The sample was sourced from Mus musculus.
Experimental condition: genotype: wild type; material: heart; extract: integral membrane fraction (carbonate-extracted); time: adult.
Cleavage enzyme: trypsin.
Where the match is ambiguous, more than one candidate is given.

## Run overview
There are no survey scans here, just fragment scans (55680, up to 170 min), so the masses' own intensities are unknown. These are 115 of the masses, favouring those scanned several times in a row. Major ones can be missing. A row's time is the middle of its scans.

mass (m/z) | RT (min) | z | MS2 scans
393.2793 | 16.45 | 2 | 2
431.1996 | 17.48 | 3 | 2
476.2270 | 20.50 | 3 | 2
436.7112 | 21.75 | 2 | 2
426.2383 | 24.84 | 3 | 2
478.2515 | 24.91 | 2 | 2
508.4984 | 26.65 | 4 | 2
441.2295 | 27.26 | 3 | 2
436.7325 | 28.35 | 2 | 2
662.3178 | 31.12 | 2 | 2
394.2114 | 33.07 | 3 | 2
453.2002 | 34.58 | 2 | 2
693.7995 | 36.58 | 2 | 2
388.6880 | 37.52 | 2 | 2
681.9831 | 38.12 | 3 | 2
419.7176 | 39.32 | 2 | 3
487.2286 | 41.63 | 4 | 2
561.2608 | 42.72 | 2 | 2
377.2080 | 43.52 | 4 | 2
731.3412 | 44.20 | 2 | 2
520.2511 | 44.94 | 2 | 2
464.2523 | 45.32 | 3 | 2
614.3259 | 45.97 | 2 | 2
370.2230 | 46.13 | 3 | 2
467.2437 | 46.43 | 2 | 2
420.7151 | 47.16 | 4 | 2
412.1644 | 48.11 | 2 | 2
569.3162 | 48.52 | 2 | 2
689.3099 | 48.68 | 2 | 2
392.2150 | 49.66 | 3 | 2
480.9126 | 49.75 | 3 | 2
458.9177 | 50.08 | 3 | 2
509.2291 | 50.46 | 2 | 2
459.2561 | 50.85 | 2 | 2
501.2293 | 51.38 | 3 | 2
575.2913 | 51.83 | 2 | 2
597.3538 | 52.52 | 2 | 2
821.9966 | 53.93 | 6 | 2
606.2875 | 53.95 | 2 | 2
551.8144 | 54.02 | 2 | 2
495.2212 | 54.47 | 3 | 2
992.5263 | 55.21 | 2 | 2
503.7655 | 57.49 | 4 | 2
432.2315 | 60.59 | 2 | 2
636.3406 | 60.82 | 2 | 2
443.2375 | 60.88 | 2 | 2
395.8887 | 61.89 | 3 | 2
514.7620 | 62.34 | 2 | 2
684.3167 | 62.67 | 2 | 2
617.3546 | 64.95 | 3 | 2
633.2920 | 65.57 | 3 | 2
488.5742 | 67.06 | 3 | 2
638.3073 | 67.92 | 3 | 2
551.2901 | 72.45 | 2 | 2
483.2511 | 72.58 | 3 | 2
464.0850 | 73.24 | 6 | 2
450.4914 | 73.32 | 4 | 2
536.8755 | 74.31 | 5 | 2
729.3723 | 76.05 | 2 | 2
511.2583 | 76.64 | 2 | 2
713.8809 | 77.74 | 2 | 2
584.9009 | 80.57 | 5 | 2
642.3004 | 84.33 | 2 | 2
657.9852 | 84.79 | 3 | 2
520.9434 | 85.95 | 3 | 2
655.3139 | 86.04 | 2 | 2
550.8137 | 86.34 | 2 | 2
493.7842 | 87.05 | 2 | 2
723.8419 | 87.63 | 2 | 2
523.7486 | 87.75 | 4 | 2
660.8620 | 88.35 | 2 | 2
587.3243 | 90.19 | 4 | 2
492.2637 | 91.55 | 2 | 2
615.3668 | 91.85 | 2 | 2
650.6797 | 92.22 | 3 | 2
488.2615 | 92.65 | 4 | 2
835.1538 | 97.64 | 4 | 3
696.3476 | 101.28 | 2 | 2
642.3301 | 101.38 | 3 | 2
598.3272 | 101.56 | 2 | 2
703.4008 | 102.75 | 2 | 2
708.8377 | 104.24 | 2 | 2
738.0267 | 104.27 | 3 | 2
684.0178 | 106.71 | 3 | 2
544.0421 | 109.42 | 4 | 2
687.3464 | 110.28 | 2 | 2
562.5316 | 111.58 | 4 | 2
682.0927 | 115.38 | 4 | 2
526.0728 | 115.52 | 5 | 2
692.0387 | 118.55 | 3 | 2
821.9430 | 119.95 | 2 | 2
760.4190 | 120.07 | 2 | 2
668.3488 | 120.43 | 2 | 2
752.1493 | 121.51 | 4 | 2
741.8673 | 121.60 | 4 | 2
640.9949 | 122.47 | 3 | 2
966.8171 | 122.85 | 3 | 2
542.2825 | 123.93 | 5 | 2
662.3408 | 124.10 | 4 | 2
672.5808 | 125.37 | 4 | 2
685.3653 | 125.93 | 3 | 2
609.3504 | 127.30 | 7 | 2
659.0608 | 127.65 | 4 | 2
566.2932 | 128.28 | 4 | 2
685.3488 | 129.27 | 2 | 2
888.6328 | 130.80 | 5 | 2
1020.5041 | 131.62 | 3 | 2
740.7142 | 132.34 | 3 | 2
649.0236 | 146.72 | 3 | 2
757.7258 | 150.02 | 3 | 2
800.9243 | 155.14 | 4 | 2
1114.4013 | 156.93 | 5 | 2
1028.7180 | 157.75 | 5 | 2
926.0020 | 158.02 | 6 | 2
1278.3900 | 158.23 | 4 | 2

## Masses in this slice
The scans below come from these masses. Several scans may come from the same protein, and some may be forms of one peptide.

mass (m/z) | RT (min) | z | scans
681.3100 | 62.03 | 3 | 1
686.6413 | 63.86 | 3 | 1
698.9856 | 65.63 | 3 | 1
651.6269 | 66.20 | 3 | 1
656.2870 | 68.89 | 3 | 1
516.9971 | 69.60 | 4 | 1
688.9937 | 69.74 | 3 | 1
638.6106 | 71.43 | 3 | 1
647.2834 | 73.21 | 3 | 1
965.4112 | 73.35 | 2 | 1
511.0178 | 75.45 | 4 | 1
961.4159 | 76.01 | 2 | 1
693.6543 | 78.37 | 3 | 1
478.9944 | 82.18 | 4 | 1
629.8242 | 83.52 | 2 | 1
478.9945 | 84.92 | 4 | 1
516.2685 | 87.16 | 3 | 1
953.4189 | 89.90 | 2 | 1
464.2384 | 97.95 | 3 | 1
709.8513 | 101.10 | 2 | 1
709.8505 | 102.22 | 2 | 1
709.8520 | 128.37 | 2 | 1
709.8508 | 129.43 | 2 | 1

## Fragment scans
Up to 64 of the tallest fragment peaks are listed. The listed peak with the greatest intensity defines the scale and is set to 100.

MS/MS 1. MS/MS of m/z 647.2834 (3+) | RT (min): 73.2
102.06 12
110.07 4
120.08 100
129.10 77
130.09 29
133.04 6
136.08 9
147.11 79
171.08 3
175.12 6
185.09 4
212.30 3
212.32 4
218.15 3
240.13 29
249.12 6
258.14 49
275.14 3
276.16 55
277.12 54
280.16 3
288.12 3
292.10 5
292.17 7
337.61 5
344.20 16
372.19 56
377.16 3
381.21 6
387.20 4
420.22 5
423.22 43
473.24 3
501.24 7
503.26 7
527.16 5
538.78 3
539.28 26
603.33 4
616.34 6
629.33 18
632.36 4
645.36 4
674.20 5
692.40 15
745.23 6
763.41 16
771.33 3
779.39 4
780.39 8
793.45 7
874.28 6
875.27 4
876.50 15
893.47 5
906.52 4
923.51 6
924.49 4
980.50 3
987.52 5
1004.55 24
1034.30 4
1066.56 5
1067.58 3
Labelled peaks:
147.11  y1
218.15  y2
381.21  y3
692.40  y6
793.45  y7
906.52  y8
1066.56  y9
527.16  b4
674.20  b5
337.61  b5^2+
745.23  b6
874.28  b7
1034.30  b8
129.10  y1-18
130.09  y1-17
771.33  b13-18^2+
102.06  immonium E
110.07  immonium H
133.04  immonium C(cam)
136.08  immonium Y
Proposed sequence: HN(deam)NC(cam)M(ox)AEC(cam)LTPTIYAK
Assignment confidence: 65%
Other contenders: HNN(deam)C(cam)M(ox)AEC(cam)LTPTIYAK (30%)
Positional isomers that this scan does not fully resolve.

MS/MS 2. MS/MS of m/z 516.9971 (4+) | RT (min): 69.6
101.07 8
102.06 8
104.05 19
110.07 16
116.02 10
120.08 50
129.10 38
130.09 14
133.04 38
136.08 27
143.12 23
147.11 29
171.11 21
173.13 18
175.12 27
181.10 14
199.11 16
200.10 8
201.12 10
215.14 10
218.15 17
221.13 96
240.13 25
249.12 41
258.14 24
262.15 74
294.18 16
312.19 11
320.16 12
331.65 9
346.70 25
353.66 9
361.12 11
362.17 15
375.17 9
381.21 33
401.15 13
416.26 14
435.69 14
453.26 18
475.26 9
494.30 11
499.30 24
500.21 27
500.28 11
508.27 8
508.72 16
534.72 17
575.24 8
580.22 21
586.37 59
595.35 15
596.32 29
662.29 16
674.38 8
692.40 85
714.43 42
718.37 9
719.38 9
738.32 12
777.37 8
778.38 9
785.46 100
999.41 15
Labelled peaks:
147.11  y1
218.15  y2
381.21  y3
494.30  y4
595.35  y5
692.40  y6
346.70  y6^2+
435.69  b7^2+
999.41  b8
500.21  b8^2+
580.22  b9^2+
129.10  y1-18
130.09  y1-17
201.12  y2-17
674.38  y6-18
294.18  internal LTP-18
312.19  internal LTP
361.12  internal AEC(cam)
375.17  internal C(cam)LT
475.26  internal PTIY
102.06  immonium E
104.05  immonium M
110.07  immonium H
133.04  immonium C(cam)
136.08  immonium Y
Proposed sequence: KHNNC(pam)MAEC(cam)LTPTIYAK
Assignment confidence: 65%

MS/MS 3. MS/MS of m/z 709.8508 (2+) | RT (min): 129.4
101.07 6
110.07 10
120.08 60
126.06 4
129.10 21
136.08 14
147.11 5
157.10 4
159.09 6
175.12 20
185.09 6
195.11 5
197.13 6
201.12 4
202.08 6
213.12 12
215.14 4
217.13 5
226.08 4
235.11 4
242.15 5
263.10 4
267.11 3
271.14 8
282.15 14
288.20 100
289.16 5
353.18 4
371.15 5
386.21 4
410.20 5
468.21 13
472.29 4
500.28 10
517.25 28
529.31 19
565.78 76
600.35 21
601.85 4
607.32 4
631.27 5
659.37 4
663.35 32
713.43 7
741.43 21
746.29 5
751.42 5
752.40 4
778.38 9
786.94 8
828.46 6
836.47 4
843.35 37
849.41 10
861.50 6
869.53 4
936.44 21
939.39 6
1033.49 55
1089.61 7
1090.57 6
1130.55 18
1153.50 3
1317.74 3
Labelled peaks:
175.12  y1
288.20  y2
500.28  y4
663.35  y5
778.38  y6
849.41  y7
936.44  y8
1033.49  y9
517.25  y9^2+
1130.55  y10
565.78  y10^2+
289.16  b2
386.21  b3
271.14  b2-18
157.10  internal PS-28
185.09  internal PS
195.11  internal PP
282.15  internal PPS
353.18  internal PPSA
468.21  internal PPSAD
631.27  internal PPSADY
120.08  immonium F
136.08  immonium Y
Proposed sequence: (fo)-LFPPSADYPDLR
Assignment confidence: 80%

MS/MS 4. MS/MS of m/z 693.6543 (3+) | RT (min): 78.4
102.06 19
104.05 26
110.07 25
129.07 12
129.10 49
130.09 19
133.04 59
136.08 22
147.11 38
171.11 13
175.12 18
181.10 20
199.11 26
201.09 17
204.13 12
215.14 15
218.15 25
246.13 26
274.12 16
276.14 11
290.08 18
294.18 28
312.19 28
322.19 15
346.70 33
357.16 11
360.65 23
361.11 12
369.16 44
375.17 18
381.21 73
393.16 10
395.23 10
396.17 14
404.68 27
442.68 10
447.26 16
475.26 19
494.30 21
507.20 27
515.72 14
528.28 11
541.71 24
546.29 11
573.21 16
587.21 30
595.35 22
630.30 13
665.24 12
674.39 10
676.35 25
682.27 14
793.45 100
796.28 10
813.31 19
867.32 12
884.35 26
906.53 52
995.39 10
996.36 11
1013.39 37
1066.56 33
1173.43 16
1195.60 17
Labelled peaks:
147.11  y1
218.15  y2
381.21  y3
494.30  y4
595.35  y5
346.70  y6^2+
793.45  y7
906.53  y8
1066.56  y9
1195.60  y10
682.27  b5
813.31  b6
884.35  b7
442.68  b7^2+
1013.39  b8
507.20  b8^2+
1173.43  b9
587.21  b9^2+
130.09  y1-17
674.39  y6-18
276.14  b2-18
665.24  b5-17
796.28  b6-17
867.32  b7-17
995.39  b8-18
996.36  b8-17
129.10  a1
171.11  internal TP-28
181.10  internal TP-18
199.11  internal TP
201.09  internal AE
215.14  internal LT
246.13  internal C(cam)L-28
274.12  internal C(cam)L
290.08  internal EC(cam)
294.18  internal LTP-18
312.19  internal LTP
357.16  internal C(cam)LT-18
375.17  internal C(cam)LT
475.26  internal PTIY
546.29  internal PTIYA
102.06  immonium E
104.05  immonium M
110.07  immonium H
133.04  immonium C(cam)
136.08  immonium Y
Proposed sequence: (fo)-KHNNC(cam)MAEC(cam)LTPTIYAK
Assignment confidence: 80%
Other contenders: K(fo)HNNC(cam)MAEC(cam)LTPTIYAK (5%)
Positional isomers that this scan does not fully resolve.

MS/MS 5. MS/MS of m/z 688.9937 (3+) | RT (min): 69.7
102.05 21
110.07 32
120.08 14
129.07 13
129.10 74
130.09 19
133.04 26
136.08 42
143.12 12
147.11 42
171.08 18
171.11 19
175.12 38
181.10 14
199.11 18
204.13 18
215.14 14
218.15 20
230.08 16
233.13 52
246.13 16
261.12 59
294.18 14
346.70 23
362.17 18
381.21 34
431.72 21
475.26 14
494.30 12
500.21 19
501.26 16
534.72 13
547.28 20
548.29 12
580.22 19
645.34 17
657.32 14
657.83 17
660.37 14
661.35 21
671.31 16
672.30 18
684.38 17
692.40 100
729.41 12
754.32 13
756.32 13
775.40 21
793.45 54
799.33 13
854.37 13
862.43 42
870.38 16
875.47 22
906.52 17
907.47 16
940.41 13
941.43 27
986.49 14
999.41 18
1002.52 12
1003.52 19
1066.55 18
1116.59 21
Labelled peaks:
147.11  y1
218.15  y2
381.21  y3
494.30  y4
692.40  y6
346.70  y6^2+
793.45  y7
906.52  y8
1066.55  y9
799.33  b6
999.41  b8
500.21  b8^2+
580.22  b9^2+
129.10  y1-18
130.09  y1-17
475.26  internal PTIY
102.05  immonium E
110.07  immonium H
133.04  immonium C(cam)
136.08  immonium Y
Proposed sequence: KHNNC(pam)MAEC(cam)LTPTIYAK
Assignment confidence: 65%

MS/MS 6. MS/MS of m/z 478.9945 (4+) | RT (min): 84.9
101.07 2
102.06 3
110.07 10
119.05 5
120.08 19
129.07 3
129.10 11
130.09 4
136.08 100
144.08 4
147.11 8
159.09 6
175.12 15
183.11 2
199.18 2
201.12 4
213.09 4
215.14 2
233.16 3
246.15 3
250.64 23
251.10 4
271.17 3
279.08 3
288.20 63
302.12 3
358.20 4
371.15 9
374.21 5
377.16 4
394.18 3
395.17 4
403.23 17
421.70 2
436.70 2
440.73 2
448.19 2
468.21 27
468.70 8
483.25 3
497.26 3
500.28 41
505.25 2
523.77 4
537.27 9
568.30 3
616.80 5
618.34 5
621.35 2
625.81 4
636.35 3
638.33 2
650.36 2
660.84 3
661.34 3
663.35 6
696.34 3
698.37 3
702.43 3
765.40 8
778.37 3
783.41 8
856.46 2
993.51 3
Labelled peaks:
175.12  y1
288.20  y2
403.23  y3
500.28  y4
250.64  y4^2+
663.35  y5
778.37  y6
395.17  b3
636.35  b5
783.41  b6
440.73  b7^2+
568.30  b10^2+
625.81  b11^2+
271.17  y2-17
483.25  y4-17
377.16  b3-18
505.25  b4-18
618.34  b5-18
765.40  b6-18
523.77  b9-18^2+
616.80  b11-18^2+
102.06  a1
213.09  internal PD
371.15  internal PSAD
468.21  internal PPSAD
101.07  immonium Q
110.07  immonium H
120.08  immonium F
136.08  immonium Y
Proposed sequence: EQHKLFPPSADYPDLR
Assignment confidence: 99%

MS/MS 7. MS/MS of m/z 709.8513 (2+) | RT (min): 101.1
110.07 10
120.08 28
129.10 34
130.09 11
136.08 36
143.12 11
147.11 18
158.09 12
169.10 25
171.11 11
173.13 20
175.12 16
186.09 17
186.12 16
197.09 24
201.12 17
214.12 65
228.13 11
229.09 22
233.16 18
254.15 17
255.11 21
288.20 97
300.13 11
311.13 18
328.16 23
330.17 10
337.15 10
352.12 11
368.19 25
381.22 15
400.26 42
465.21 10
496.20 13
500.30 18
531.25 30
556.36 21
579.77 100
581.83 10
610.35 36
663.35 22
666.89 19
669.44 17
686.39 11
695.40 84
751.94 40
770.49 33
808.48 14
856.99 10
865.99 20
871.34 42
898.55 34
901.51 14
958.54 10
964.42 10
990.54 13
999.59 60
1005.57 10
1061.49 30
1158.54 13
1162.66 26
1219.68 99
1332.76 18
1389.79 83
Against scan 6, this peptide measures about 494.26 Da lighter. Shared peaks include scan 6's y1, y2 and y5.
Labelled peaks:
175.12  y1
288.20  y2
663.35  y5
1061.49  y9
531.25  y9^2+
1158.54  y10
579.77  y10^2+
158.09  y1-17
233.16  a2
496.20  internal PPS(fo)AD
120.08  immonium F
136.08  immonium Y
Proposed sequence: LFPPS(fo)ADYPDLR
Assignment confidence: 85%

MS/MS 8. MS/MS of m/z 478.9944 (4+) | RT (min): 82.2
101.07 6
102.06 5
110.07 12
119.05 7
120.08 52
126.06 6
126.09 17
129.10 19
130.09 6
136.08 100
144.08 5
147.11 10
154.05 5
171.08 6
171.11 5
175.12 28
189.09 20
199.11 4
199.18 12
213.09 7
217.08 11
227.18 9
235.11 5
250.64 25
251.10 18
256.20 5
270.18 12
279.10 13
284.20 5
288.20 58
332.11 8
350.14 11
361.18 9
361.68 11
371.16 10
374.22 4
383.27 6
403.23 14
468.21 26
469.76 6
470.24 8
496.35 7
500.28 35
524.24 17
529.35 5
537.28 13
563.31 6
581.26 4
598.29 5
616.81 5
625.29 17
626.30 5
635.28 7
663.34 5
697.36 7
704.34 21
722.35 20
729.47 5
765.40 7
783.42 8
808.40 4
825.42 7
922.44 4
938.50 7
The same precursor as scan 6, but 3 min earlier. Recurring here: scan 6's b6, y1, y2, y3, y4, y4^2+ and y5.
Labelled peaks:
175.12  y1
288.20  y2
403.23  y3
500.28  y4
250.64  y4^2+
663.34  y5
783.42  b6
765.40  b6-18
616.81  b11-18^2+
102.06  a1
213.09  internal PD
350.14  internal ADY
371.16  internal PSAD
468.21  internal PPSAD
101.07  immonium Q
110.07  immonium H
120.08  immonium F
136.08  immonium Y
Proposed sequence: EQHKLFPPSADYPDLR
Assignment confidence: 90%

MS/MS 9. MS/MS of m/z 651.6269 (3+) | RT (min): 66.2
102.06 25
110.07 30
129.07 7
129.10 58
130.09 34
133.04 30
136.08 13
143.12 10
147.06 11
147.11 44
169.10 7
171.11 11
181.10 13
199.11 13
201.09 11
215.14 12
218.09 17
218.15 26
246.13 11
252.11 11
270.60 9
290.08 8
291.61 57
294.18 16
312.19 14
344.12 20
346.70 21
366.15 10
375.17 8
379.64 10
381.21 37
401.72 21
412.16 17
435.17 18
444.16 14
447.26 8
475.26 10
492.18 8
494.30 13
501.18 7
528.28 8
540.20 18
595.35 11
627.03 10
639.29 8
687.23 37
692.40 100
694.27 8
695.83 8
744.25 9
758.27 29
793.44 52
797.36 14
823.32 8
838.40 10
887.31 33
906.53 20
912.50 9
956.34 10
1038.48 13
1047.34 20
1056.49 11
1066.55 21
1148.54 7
Labelled peaks:
147.11  y1
218.15  y2
381.21  y3
494.30  y4
595.35  y5
692.40  y6
346.70  y6^2+
793.44  y7
906.53  y8
1066.55  y9
252.11  b2
366.15  b3
540.20  b4
270.60  b4^2+
687.23  b5
344.12  b5^2+
758.27  b6
379.64  b6^2+
887.31  b7
444.16  b7^2+
1047.34  b8
129.10  y1-18
130.09  y1-17
694.27  b6-64
823.32  b7-64
171.11  internal TP-28
181.10  internal TP-18
199.11  internal TP
201.09  internal AE
215.14  internal LT
290.08  internal EC(cam)
294.18  internal LTP-18
312.19  internal LTP
375.17  internal C(cam)LT
475.26  internal PTIY
102.06  immonium E
110.07  immonium H
133.04  immonium C(cam)
136.08  immonium Y
Proposed sequence: HNNC(pam)M(ox)AEC(cam)LTPTIYAK
Assignment confidence: 90%

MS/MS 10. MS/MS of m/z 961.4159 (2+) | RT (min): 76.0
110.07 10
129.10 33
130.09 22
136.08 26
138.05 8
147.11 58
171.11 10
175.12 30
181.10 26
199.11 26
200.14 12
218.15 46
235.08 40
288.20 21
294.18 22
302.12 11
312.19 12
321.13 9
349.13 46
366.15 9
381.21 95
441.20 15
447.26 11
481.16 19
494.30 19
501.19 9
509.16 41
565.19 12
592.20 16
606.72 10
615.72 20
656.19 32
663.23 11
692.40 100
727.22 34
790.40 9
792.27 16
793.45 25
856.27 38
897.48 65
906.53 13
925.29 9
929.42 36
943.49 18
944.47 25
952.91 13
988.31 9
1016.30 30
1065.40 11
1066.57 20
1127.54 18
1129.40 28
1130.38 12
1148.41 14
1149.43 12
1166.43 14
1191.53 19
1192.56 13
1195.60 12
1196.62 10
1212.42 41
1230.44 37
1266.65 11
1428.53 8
Against scan 9, the neutral mass is about 31.04 Da lighter. The peaks in common include scan 9's y1, y2, y3, y4, y6, y7, y8 and y9. Shifted by that mass: scan 9's b4 to 509.16, b5 to 656.19, b6 to 727.22, b7 to 856.27, b8 to 1016.30.
Labelled peaks:
147.11  y1
218.15  y2
381.21  y3
494.30  y4
692.40  y6
793.45  y7
906.53  y8
1066.57  y9
1195.60  y10
1266.65  y11
235.08  b2
349.13  b3
509.16  b4
656.19  b5
727.22  b6
856.27  b7
1016.30  b8
1129.40  b9
565.19  b9^2+
1230.44  b10
615.72  b10^2+
1428.53  b12
129.10  y1-18
130.09  y1-17
200.14  y2-18
663.23  b6-64
792.27  b7-64
1166.43  b10-64
1212.42  b10-18
606.72  b10-18^2+
321.13  a3
481.16  a4
929.42  precursor-64^2+
952.91  precursor-17^2+
171.11  internal TP-28
181.10  internal TP-18
199.11  internal TP
294.18  internal LTP-18
312.19  internal LTP
110.07  immonium H
136.08  immonium Y
Proposed sequence: HN(-nh3)NC(cam)M(ox)AEC(cam)LTPTIYAK
Assignment confidence: 70%

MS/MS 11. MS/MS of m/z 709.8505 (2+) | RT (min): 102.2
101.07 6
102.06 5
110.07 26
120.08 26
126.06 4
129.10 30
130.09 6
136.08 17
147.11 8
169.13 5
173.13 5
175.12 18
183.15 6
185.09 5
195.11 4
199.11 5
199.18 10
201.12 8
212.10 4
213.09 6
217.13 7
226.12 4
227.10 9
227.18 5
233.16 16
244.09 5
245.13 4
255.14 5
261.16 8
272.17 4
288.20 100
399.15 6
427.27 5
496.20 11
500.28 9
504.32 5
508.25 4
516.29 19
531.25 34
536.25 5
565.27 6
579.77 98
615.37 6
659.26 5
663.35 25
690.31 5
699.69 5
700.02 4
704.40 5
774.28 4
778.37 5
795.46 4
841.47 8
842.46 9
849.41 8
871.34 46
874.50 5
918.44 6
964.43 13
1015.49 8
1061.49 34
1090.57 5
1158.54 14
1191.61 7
Same precursor as scan 7. Shared peaks include that scan's y1, y2, y5, y9, y9^2+, y10 and y10^2+.
Labelled peaks:
175.12  y1
288.20  y2
500.28  y4
663.35  y5
778.37  y6
849.41  y7
964.43  y8
1061.49  y9
531.25  y9^2+
1158.54  y10
579.77  y10^2+
261.16  b2
233.16  a2
185.09  internal PS(fo)-28
195.11  internal PP
213.09  internal PS(fo)
217.13  internal FP-28
245.13  internal FP
399.15  internal PS(fo)AD
496.20  internal PPS(fo)AD
659.26  internal PPS(fo)ADY
120.08  immonium F
136.08  immonium Y
Proposed sequence: LFPPS(fo)ADYPDLR
Assignment confidence: 90%

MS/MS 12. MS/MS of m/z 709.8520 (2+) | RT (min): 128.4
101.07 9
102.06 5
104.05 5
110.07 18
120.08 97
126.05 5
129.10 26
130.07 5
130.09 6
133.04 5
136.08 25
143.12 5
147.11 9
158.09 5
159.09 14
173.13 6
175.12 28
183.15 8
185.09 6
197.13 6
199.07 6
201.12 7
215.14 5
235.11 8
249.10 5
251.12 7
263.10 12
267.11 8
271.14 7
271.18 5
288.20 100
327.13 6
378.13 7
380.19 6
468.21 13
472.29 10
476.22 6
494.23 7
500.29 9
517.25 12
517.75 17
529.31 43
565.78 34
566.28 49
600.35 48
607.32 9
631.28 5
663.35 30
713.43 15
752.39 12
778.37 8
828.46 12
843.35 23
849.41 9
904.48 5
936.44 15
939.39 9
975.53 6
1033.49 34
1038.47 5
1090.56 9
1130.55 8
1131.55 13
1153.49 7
The same precursor as scan 7, but 27 min later. A modification may sit on another residue here, which would move the fragments between the two sites. Recurring here: that scan's y1, y2 and y5.
Labelled peaks:
175.12  y1
288.20  y2
500.29  y4
663.35  y5
778.37  y6
849.41  y7
936.44  y8
1033.49  y9
517.25  y9^2+
1130.55  y10
565.78  y10^2+
158.09  y1-17
271.18  y2-17
271.14  b2-18
185.09  internal PS
468.21  internal PPSAD
120.08  immonium F
136.08  immonium Y
Proposed sequence: (fo)-LFPPSADYPDLR
Assignment confidence: 85%

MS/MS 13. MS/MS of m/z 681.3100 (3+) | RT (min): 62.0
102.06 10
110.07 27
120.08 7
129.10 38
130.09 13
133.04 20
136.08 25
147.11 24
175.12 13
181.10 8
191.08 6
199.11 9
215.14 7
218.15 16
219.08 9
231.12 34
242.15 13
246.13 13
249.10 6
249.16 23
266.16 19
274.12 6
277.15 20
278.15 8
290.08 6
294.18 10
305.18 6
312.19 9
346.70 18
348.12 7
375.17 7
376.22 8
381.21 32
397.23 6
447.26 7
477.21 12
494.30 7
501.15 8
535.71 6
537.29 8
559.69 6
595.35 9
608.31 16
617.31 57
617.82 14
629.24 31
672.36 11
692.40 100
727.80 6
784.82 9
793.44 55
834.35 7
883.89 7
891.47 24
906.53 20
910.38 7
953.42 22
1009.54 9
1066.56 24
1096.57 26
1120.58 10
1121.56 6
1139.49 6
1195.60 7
Against scan 9, the neutral mass is about 89.05 Da heavier. Shared peaks include that scan's y3, y4, y5, y6, y6^2+, y7, y8 and y9.
Labelled peaks:
147.11  y1
218.15  y2
381.21  y3
494.30  y4
595.35  y5
692.40  y6
346.70  y6^2+
793.44  y7
397.23  y7^2+
906.53  y8
1066.56  y9
1195.60  y10
266.16  b2
129.10  y1-18
130.09  y1-17
559.69  b9-18^2+
181.10  internal TP-18
199.11  internal TP
215.14  internal LT
246.13  internal C(cam)L-28
249.16  internal IY-28
274.12  internal C(cam)L
277.15  internal IY
290.08  internal EC(cam)
294.18  internal LTP-18
312.19  internal LTP
375.17  internal C(cam)LT
102.06  immonium E
110.07  immonium H
133.04  immonium C(cam)
136.08  immonium Y
Proposed sequence: KHNNC(triox)MAEC(cam)LTPTIYAK
Assignment confidence: 85%

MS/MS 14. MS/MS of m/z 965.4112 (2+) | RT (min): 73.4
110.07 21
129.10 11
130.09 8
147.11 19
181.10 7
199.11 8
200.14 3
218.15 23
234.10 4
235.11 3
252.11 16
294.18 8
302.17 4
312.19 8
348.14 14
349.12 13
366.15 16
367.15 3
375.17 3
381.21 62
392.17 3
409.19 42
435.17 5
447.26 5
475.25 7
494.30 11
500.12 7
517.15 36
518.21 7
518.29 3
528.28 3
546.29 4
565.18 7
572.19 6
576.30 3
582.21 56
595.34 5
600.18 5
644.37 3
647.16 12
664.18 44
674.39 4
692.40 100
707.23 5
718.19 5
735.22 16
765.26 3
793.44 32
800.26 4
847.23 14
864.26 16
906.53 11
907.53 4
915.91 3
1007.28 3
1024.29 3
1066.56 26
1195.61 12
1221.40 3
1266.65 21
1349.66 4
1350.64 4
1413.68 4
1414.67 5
Against scan 9, the neutral mass is about 23.05 Da lighter. The peaks in common include scan 9's y2, y3, y4, y5, y6, y7, y8 and y9. Shifted by that mass: that scan's b4 to 517.15, b5 to 664.18, b6 to 735.22, b7 to 864.26, b8 to 1024.29.
Labelled peaks:
147.11  y1
218.15  y2
381.21  y3
494.30  y4
595.34  y5
692.40  y6
793.44  y7
906.53  y8
1066.56  y9
1195.61  y10
1413.68  y12
252.11  b2
366.15  b3
517.15  b4
664.18  b5
735.22  b6
864.26  b7
1024.29  b8
129.10  y1-18
130.09  y1-17
200.14  y2-18
674.39  y6-18
234.10  b2-18
348.14  b3-18
349.12  b3-17
500.12  b4-17
600.18  b5-64
647.16  b5-17
718.19  b6-17
800.26  b7-64
847.23  b7-17
1221.40  b10-17
707.23  a6
181.10  internal TP-18
199.11  internal TP
235.11  internal YA
294.18  internal LTP-18
312.19  internal LTP
375.17  internal C(cam)LT
475.25  internal PTIY
546.29  internal PTIYA
110.07  immonium H
Proposed sequence: HNNC(triox)M(ox)AEC(cam)LTPTIYAK
Assignment confidence: 90%

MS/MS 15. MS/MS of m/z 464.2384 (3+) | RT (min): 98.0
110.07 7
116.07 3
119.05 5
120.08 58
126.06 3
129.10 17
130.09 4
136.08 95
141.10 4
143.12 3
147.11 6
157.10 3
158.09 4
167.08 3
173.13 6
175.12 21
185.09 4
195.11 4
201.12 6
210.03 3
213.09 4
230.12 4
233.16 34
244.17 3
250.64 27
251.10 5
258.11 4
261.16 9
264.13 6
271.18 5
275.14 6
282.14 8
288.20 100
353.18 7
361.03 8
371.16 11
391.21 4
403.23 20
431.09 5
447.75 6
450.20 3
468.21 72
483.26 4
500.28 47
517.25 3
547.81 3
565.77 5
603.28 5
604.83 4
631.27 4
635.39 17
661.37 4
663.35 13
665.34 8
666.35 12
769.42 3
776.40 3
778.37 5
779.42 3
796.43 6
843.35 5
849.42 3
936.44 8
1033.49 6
Against scan 11, this peptide measures about 27.99 Da lighter. The peaks in common include scan 11's b2, y1, y2, y4, y5, y6 and y7. Moved by the same mass, divided by the ion's charge: scan 11's y8 to 936.44, y9 to 1033.49, y9^2+ to 517.25, y10^2+ to 565.77.
Labelled peaks:
175.12  y1
288.20  y2
403.23  y3
500.28  y4
250.64  y4^2+
663.35  y5
778.37  y6
849.42  y7
936.44  y8
1033.49  y9
517.25  y9^2+
565.77  y10^2+
261.16  b2
158.09  y1-17
271.18  y2-17
483.26  y4-17
233.16  a2
157.10  internal PS-28
167.08  internal PS-18
185.09  internal PS
195.11  internal PP
213.09  internal PD
264.13  internal PPS-18
282.14  internal PPS
353.18  internal PPSA
371.16  internal PSAD
468.21  internal PPSAD
631.27  internal PPSADY
120.08  immonium F
136.08  immonium Y
Proposed sequence: LFPPSADYPDLR
Assignment confidence: 99%

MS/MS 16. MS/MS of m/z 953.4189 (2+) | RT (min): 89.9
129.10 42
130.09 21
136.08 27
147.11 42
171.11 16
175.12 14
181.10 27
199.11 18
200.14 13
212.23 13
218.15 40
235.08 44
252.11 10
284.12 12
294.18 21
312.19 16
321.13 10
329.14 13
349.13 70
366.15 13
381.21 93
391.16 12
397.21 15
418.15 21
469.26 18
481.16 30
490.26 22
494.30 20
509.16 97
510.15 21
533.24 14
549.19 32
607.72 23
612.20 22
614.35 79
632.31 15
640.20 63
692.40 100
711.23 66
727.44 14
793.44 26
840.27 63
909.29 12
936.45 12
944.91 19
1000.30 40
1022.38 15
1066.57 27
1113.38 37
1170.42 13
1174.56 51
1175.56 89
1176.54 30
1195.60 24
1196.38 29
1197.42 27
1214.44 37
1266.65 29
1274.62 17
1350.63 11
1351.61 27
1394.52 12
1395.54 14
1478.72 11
Labelled peaks: -
Proposed sequence: unknown

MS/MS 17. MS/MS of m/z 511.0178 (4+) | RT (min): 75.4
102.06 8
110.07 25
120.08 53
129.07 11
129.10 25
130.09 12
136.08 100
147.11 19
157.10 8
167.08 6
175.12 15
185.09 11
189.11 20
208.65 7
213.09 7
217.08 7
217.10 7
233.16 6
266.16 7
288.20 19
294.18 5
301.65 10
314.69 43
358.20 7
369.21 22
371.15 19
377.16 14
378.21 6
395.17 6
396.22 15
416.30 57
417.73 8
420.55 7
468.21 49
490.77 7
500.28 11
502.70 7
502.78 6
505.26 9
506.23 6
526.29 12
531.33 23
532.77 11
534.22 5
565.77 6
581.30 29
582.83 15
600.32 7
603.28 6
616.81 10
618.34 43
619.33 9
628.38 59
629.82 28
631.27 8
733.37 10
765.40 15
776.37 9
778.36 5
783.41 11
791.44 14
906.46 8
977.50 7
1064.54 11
Compared with scan 6, the neutral mass is about 128.09 Da heavier. Recurring here: that scan's b3 and b6. Shifted by that mass, divided by the ion's charge: scan 6's y2 to 416.30 (y3 here), y3 to 531.33 (y4 here), y4 to 628.38 (y5 here), y4^2+ to 314.69 (y5^2+ here), y5 to 791.44 (y6 here).
Labelled peaks:
147.11  y1
416.30  y3
208.65  y3^2+
531.33  y4
628.38  y5
314.69  y5^2+
791.44  y6
396.22  y6^2+
906.46  y7
581.30  y10^2+
629.82  y11^2+
395.17  b3
783.41  b6
129.10  y1-18
130.09  y1-17
377.16  b3-18
505.26  b4-18
618.34  b5-18
765.40  b6-18
616.81  b11-18^2+
102.06  a1
157.10  internal PS-28
167.08  internal PS-18
185.09  internal PS
213.09  internal PD
266.16  internal HK
371.15  internal PSAD
468.21  internal PPSAD
534.22  internal PSADY
631.27  internal PPSADY
110.07  immonium H
120.08  immonium F
136.08  immonium Y
Proposed sequence: EQHKLFPPSADYPDLRK
Assignment confidence: 99%

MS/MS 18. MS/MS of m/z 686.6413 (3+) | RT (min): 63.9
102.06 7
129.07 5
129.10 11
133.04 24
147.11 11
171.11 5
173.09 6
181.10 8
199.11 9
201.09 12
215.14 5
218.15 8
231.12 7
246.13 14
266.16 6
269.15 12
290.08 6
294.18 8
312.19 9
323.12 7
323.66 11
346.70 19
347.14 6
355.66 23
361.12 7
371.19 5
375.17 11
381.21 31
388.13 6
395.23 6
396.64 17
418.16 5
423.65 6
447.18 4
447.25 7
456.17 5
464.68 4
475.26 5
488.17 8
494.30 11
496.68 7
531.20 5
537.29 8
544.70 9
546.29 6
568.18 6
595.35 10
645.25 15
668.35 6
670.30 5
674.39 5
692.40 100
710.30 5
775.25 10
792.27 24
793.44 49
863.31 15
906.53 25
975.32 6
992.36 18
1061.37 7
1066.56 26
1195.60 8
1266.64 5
Against scan 13, the neutral mass is about 15.99 Da heavier. Recurring here: that scan's y4, y5, y6, y6^2+, y7, y8, y9 and y10.
Labelled peaks:
147.11  y1
218.15  y2
381.21  y3
494.30  y4
595.35  y5
692.40  y6
346.70  y6^2+
793.44  y7
906.53  y8
1066.56  y9
1195.60  y10
1266.64  y11
266.16  b2
645.25  b5
323.12  b5^2+
792.27  b6
396.64  b6^2+
863.31  b7
992.36  b8
496.68  b8^2+
129.10  y1-18
674.39  y6-18
775.25  b6-17
388.13  b6-17^2+
423.65  b7-17^2+
975.32  b8-17
488.17  b8-17^2+
568.18  b9-17^2+
171.11  internal TP-28
173.09  internal AE-28
181.10  internal TP-18
199.11  internal TP
201.09  internal AE
215.14  internal LT
290.08  internal EC(cam)
294.18  internal LTP-18
312.19  internal LTP
361.12  internal AEC(cam)
375.17  internal C(cam)LT
475.26  internal PTIY
546.29  internal PTIYA
102.06  immonium E
133.04  immonium C(cam)
Proposed sequence: KHNNC(triox)M(ox)AEC(cam)LTPTIYAK
Assignment confidence: 80%

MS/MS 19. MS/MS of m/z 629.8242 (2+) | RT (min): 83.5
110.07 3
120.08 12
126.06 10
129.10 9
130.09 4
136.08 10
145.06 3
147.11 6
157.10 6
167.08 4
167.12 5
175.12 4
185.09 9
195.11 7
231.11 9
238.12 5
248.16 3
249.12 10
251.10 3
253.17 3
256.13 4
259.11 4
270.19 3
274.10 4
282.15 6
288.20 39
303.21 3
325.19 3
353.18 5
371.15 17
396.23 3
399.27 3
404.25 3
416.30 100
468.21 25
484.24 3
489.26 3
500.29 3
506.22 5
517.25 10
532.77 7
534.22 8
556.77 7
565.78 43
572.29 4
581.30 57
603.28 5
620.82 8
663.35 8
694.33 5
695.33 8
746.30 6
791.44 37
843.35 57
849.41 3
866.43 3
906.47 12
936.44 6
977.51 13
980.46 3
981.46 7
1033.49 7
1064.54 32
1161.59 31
Against scan 17, the neutral mass is about 782.41 Da lighter. Shared peaks include scan 17's y1, y3, y6, y6^2+, y7 and y10^2+.
Labelled peaks:
147.11  y1
303.21  y2
416.30  y3
791.44  y6
396.23  y6^2+
906.47  y7
977.51  y8
489.26  y8^2+
1064.54  y9
532.77  y9^2+
1161.59  y10
581.30  y10^2+
195.11  b2
282.15  b3
353.18  b4
468.21  b5
843.35  b8
556.77  b10^2+
129.10  y1-18
130.09  y1-17
399.27  y3-17
572.29  y10-18^2+
167.12  a2
325.19  a4
620.82  precursor-18^2+
157.10  internal PS-28
167.08  internal PS-18
185.09  internal PS
238.12  internal PSA-18
256.13  internal PSA
270.19  internal LR
274.10  internal SAD
371.15  internal PSAD
534.22  internal PSADY
136.08  immonium Y
Proposed sequence: PPSADYPDLRK
Assignment confidence: 99%

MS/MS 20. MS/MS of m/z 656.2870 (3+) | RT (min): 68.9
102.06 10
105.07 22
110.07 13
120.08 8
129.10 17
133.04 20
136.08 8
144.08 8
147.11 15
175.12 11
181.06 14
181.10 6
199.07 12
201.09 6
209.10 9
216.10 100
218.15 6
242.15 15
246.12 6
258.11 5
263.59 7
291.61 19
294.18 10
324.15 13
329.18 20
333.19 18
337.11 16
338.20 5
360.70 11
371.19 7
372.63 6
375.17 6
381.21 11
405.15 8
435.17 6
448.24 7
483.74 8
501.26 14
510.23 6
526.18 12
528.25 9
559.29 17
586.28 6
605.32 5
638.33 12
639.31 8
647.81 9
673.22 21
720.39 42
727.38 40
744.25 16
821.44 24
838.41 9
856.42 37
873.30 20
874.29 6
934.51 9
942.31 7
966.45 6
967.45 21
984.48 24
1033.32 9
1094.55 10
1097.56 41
Relative to scan 9, this peptide measures about 13.98 Da heavier. Recurring here: scan 9's y1, y2 and y3.
Labelled peaks:
147.11  y1
218.15  y2
381.21  y3
720.39  y6
360.70  y6^2+
821.44  y7
934.51  y8
1094.55  y9
526.18  b4
263.59  b4^2+
673.22  b5
337.11  b5^2+
744.25  b6
372.63  b6^2+
873.30  b7
1033.32  b8
129.10  y1-18
605.32  y5-18
639.31  y11-17^2+
375.17  internal C(cam)LT
102.06  immonium E
110.07  immonium H
133.04  immonium C(cam)
136.08  immonium Y
Proposed sequence: HNNC(cam)M(ox)AEC(cam)LTPT(fo)IYAK
Assignment confidence: 85%

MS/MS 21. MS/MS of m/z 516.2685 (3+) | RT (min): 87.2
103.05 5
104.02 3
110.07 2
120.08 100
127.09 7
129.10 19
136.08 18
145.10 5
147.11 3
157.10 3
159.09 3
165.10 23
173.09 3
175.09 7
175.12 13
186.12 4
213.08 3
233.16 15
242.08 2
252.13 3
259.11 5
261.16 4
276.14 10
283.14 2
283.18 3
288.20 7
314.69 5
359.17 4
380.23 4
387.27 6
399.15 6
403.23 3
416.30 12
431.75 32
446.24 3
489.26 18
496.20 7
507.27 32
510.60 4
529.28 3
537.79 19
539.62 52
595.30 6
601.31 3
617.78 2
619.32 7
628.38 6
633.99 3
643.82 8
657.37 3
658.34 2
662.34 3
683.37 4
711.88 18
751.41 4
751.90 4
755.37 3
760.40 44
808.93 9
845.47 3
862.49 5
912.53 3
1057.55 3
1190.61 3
Relative to scan 7, the neutral mass is about 128.10 Da heavier. Shifted by that mass, divided by the ion's charge: scan 7's y2 to 416.30 (y3 here), y9^2+ to 595.30 (y10^2+ here), y10^2+ to 643.82 (y11^2+ here).
Labelled peaks:
147.11  y1
416.30  y3
628.38  y5
314.69  y5^2+
489.26  y8^2+
595.30  y10^2+
643.82  y11^2+
261.16  b2
129.10  y1-18
233.16  a2
510.60  precursor-17^3+
399.15  internal PS(fo)AD
496.20  internal PPS(fo)AD
120.08  immonium F
136.08  immonium Y
Proposed sequence: LFPPS(fo)ADYPDLRK
Assignment confidence: 60%

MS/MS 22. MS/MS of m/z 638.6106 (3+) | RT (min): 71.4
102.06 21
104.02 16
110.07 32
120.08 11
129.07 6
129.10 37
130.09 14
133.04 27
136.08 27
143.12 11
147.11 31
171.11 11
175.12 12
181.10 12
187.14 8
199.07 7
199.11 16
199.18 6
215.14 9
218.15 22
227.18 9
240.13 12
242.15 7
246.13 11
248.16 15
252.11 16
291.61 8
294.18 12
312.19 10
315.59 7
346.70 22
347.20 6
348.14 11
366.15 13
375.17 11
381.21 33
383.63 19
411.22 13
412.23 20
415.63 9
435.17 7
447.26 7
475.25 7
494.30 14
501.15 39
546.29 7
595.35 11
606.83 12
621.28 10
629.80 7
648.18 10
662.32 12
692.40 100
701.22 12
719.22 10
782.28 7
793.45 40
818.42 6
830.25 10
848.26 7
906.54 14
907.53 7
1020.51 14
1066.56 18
Against scan 14, the neutral mass is about 16.00 Da lighter. Recurring here: scan 14's y2, y3, y4, y5, y6, y7, y8 and y9. Moved by the same mass: scan 14's b5 to 648.18, b6 to 719.22, b7 to 848.26.
Labelled peaks:
147.11  y1
218.15  y2
381.21  y3
494.30  y4
595.35  y5
692.40  y6
346.70  y6^2+
793.45  y7
906.54  y8
1066.56  y9
252.11  b2
366.15  b3
648.18  b5
719.22  b6
848.26  b7
129.10  y1-18
130.09  y1-17
348.14  b3-18
315.59  b5-18^2+
701.22  b6-18
830.25  b7-18
415.63  b7-18^2+
171.11  internal TP-28
181.10  internal TP-18
187.14  internal LT-28
199.11  internal TP
215.14  internal LT
294.18  internal LTP-18
312.19  internal LTP
375.17  internal C(cam)LT
475.25  internal PTIY
546.29  internal PTIYA
102.06  immonium E
110.07  immonium H
133.04  immonium C(cam)
136.08  immonium Y
Proposed sequence: HNNC(triox)MAEC(cam)LTPTIYAK
Assignment confidence: 85%

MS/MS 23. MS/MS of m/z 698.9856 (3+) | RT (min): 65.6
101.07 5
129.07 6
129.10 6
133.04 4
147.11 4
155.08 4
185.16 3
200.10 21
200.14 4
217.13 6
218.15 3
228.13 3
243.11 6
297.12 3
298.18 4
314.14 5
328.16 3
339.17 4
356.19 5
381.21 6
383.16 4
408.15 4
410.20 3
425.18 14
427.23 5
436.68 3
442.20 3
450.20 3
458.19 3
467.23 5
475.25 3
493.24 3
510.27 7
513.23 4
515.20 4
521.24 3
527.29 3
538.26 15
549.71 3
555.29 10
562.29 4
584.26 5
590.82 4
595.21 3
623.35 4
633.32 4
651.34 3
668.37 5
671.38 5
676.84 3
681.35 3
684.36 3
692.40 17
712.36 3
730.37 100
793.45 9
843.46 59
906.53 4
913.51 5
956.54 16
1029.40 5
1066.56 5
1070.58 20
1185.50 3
Labelled peaks: -
Proposed sequence: no reliable match

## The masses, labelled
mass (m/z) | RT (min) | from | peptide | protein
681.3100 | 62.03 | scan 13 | KHNNC(triox)MAEC(cam)LTPTIYAK | Ckmt2
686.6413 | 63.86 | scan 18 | KHNNC(triox)M(ox)AEC(cam)LTPTIYAK (uncertain) | Ckmt2, if the peptide is right
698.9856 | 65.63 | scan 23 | not assigned | -
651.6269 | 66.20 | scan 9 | HNNC(pam)M(ox)AEC(cam)LTPTIYAK | Ckmt2
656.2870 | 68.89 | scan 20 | HNNC(cam)M(ox)AEC(cam)LTPT(fo)IYAK | Ckmt2
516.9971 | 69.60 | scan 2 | KHNNC(pam)MAEC(cam)LTPTIYAK (uncertain) | Ckmt2, if the peptide is right
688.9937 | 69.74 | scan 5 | KHNNC(pam)MAEC(cam)LTPTIYAK (uncertain) | Ckmt2, if the peptide is right
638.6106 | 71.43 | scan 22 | HNNC(triox)MAEC(cam)LTPTIYAK | Ckmt2
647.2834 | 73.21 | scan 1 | HN(deam)NC(cam)M(ox)AEC(cam)LTPTIYAK (site uncertain) | Ckmt2
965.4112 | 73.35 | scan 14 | HNNC(triox)M(ox)AEC(cam)LTPTIYAK | Ckmt2
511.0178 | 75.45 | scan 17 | EQHKLFPPSADYPDLRK | Ckmt2
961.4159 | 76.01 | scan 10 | HN(-nh3)NC(cam)M(ox)AEC(cam)LTPTIYAK (uncertain) | Ckmt2, if the peptide is right
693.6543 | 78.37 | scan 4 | (fo)-KHNNC(cam)MAEC(cam)LTPTIYAK (site uncertain) | Ckmt2
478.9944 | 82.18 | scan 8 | EQHKLFPPSADYPDLR | Ckmt2
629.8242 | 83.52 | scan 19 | PPSADYPDLRK | Ckmt2
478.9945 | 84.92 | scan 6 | EQHKLFPPSADYPDLR | Ckmt2
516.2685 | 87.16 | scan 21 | LFPPS(fo)ADYPDLRK (uncertain) | Ckmt2, if the peptide is right
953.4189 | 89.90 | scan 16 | not assigned | -
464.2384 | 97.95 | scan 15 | LFPPSADYPDLR | Ckmt2
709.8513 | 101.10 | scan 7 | LFPPS(fo)ADYPDLR | Ckmt2
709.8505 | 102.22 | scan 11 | LFPPS(fo)ADYPDLR | Ckmt2
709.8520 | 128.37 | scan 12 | (fo)-LFPPSADYPDLR | Ckmt2
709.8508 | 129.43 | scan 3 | (fo)-LFPPSADYPDLR (uncertain) | Ckmt2, if the peptide is right

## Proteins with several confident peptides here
- Scans 1, 4, 6, 7, 8, 9, 11, 12, 13, 14, 15, 17, 19, 20 and 22: 6 peptides of Creatine kinase S-type, mitochondrial (Ckmt2, Q6P8J7). These scans cover residues 43-75 of its 419 residues. Scans 2, 3, 5, 10, 18 and 21 may belong here too.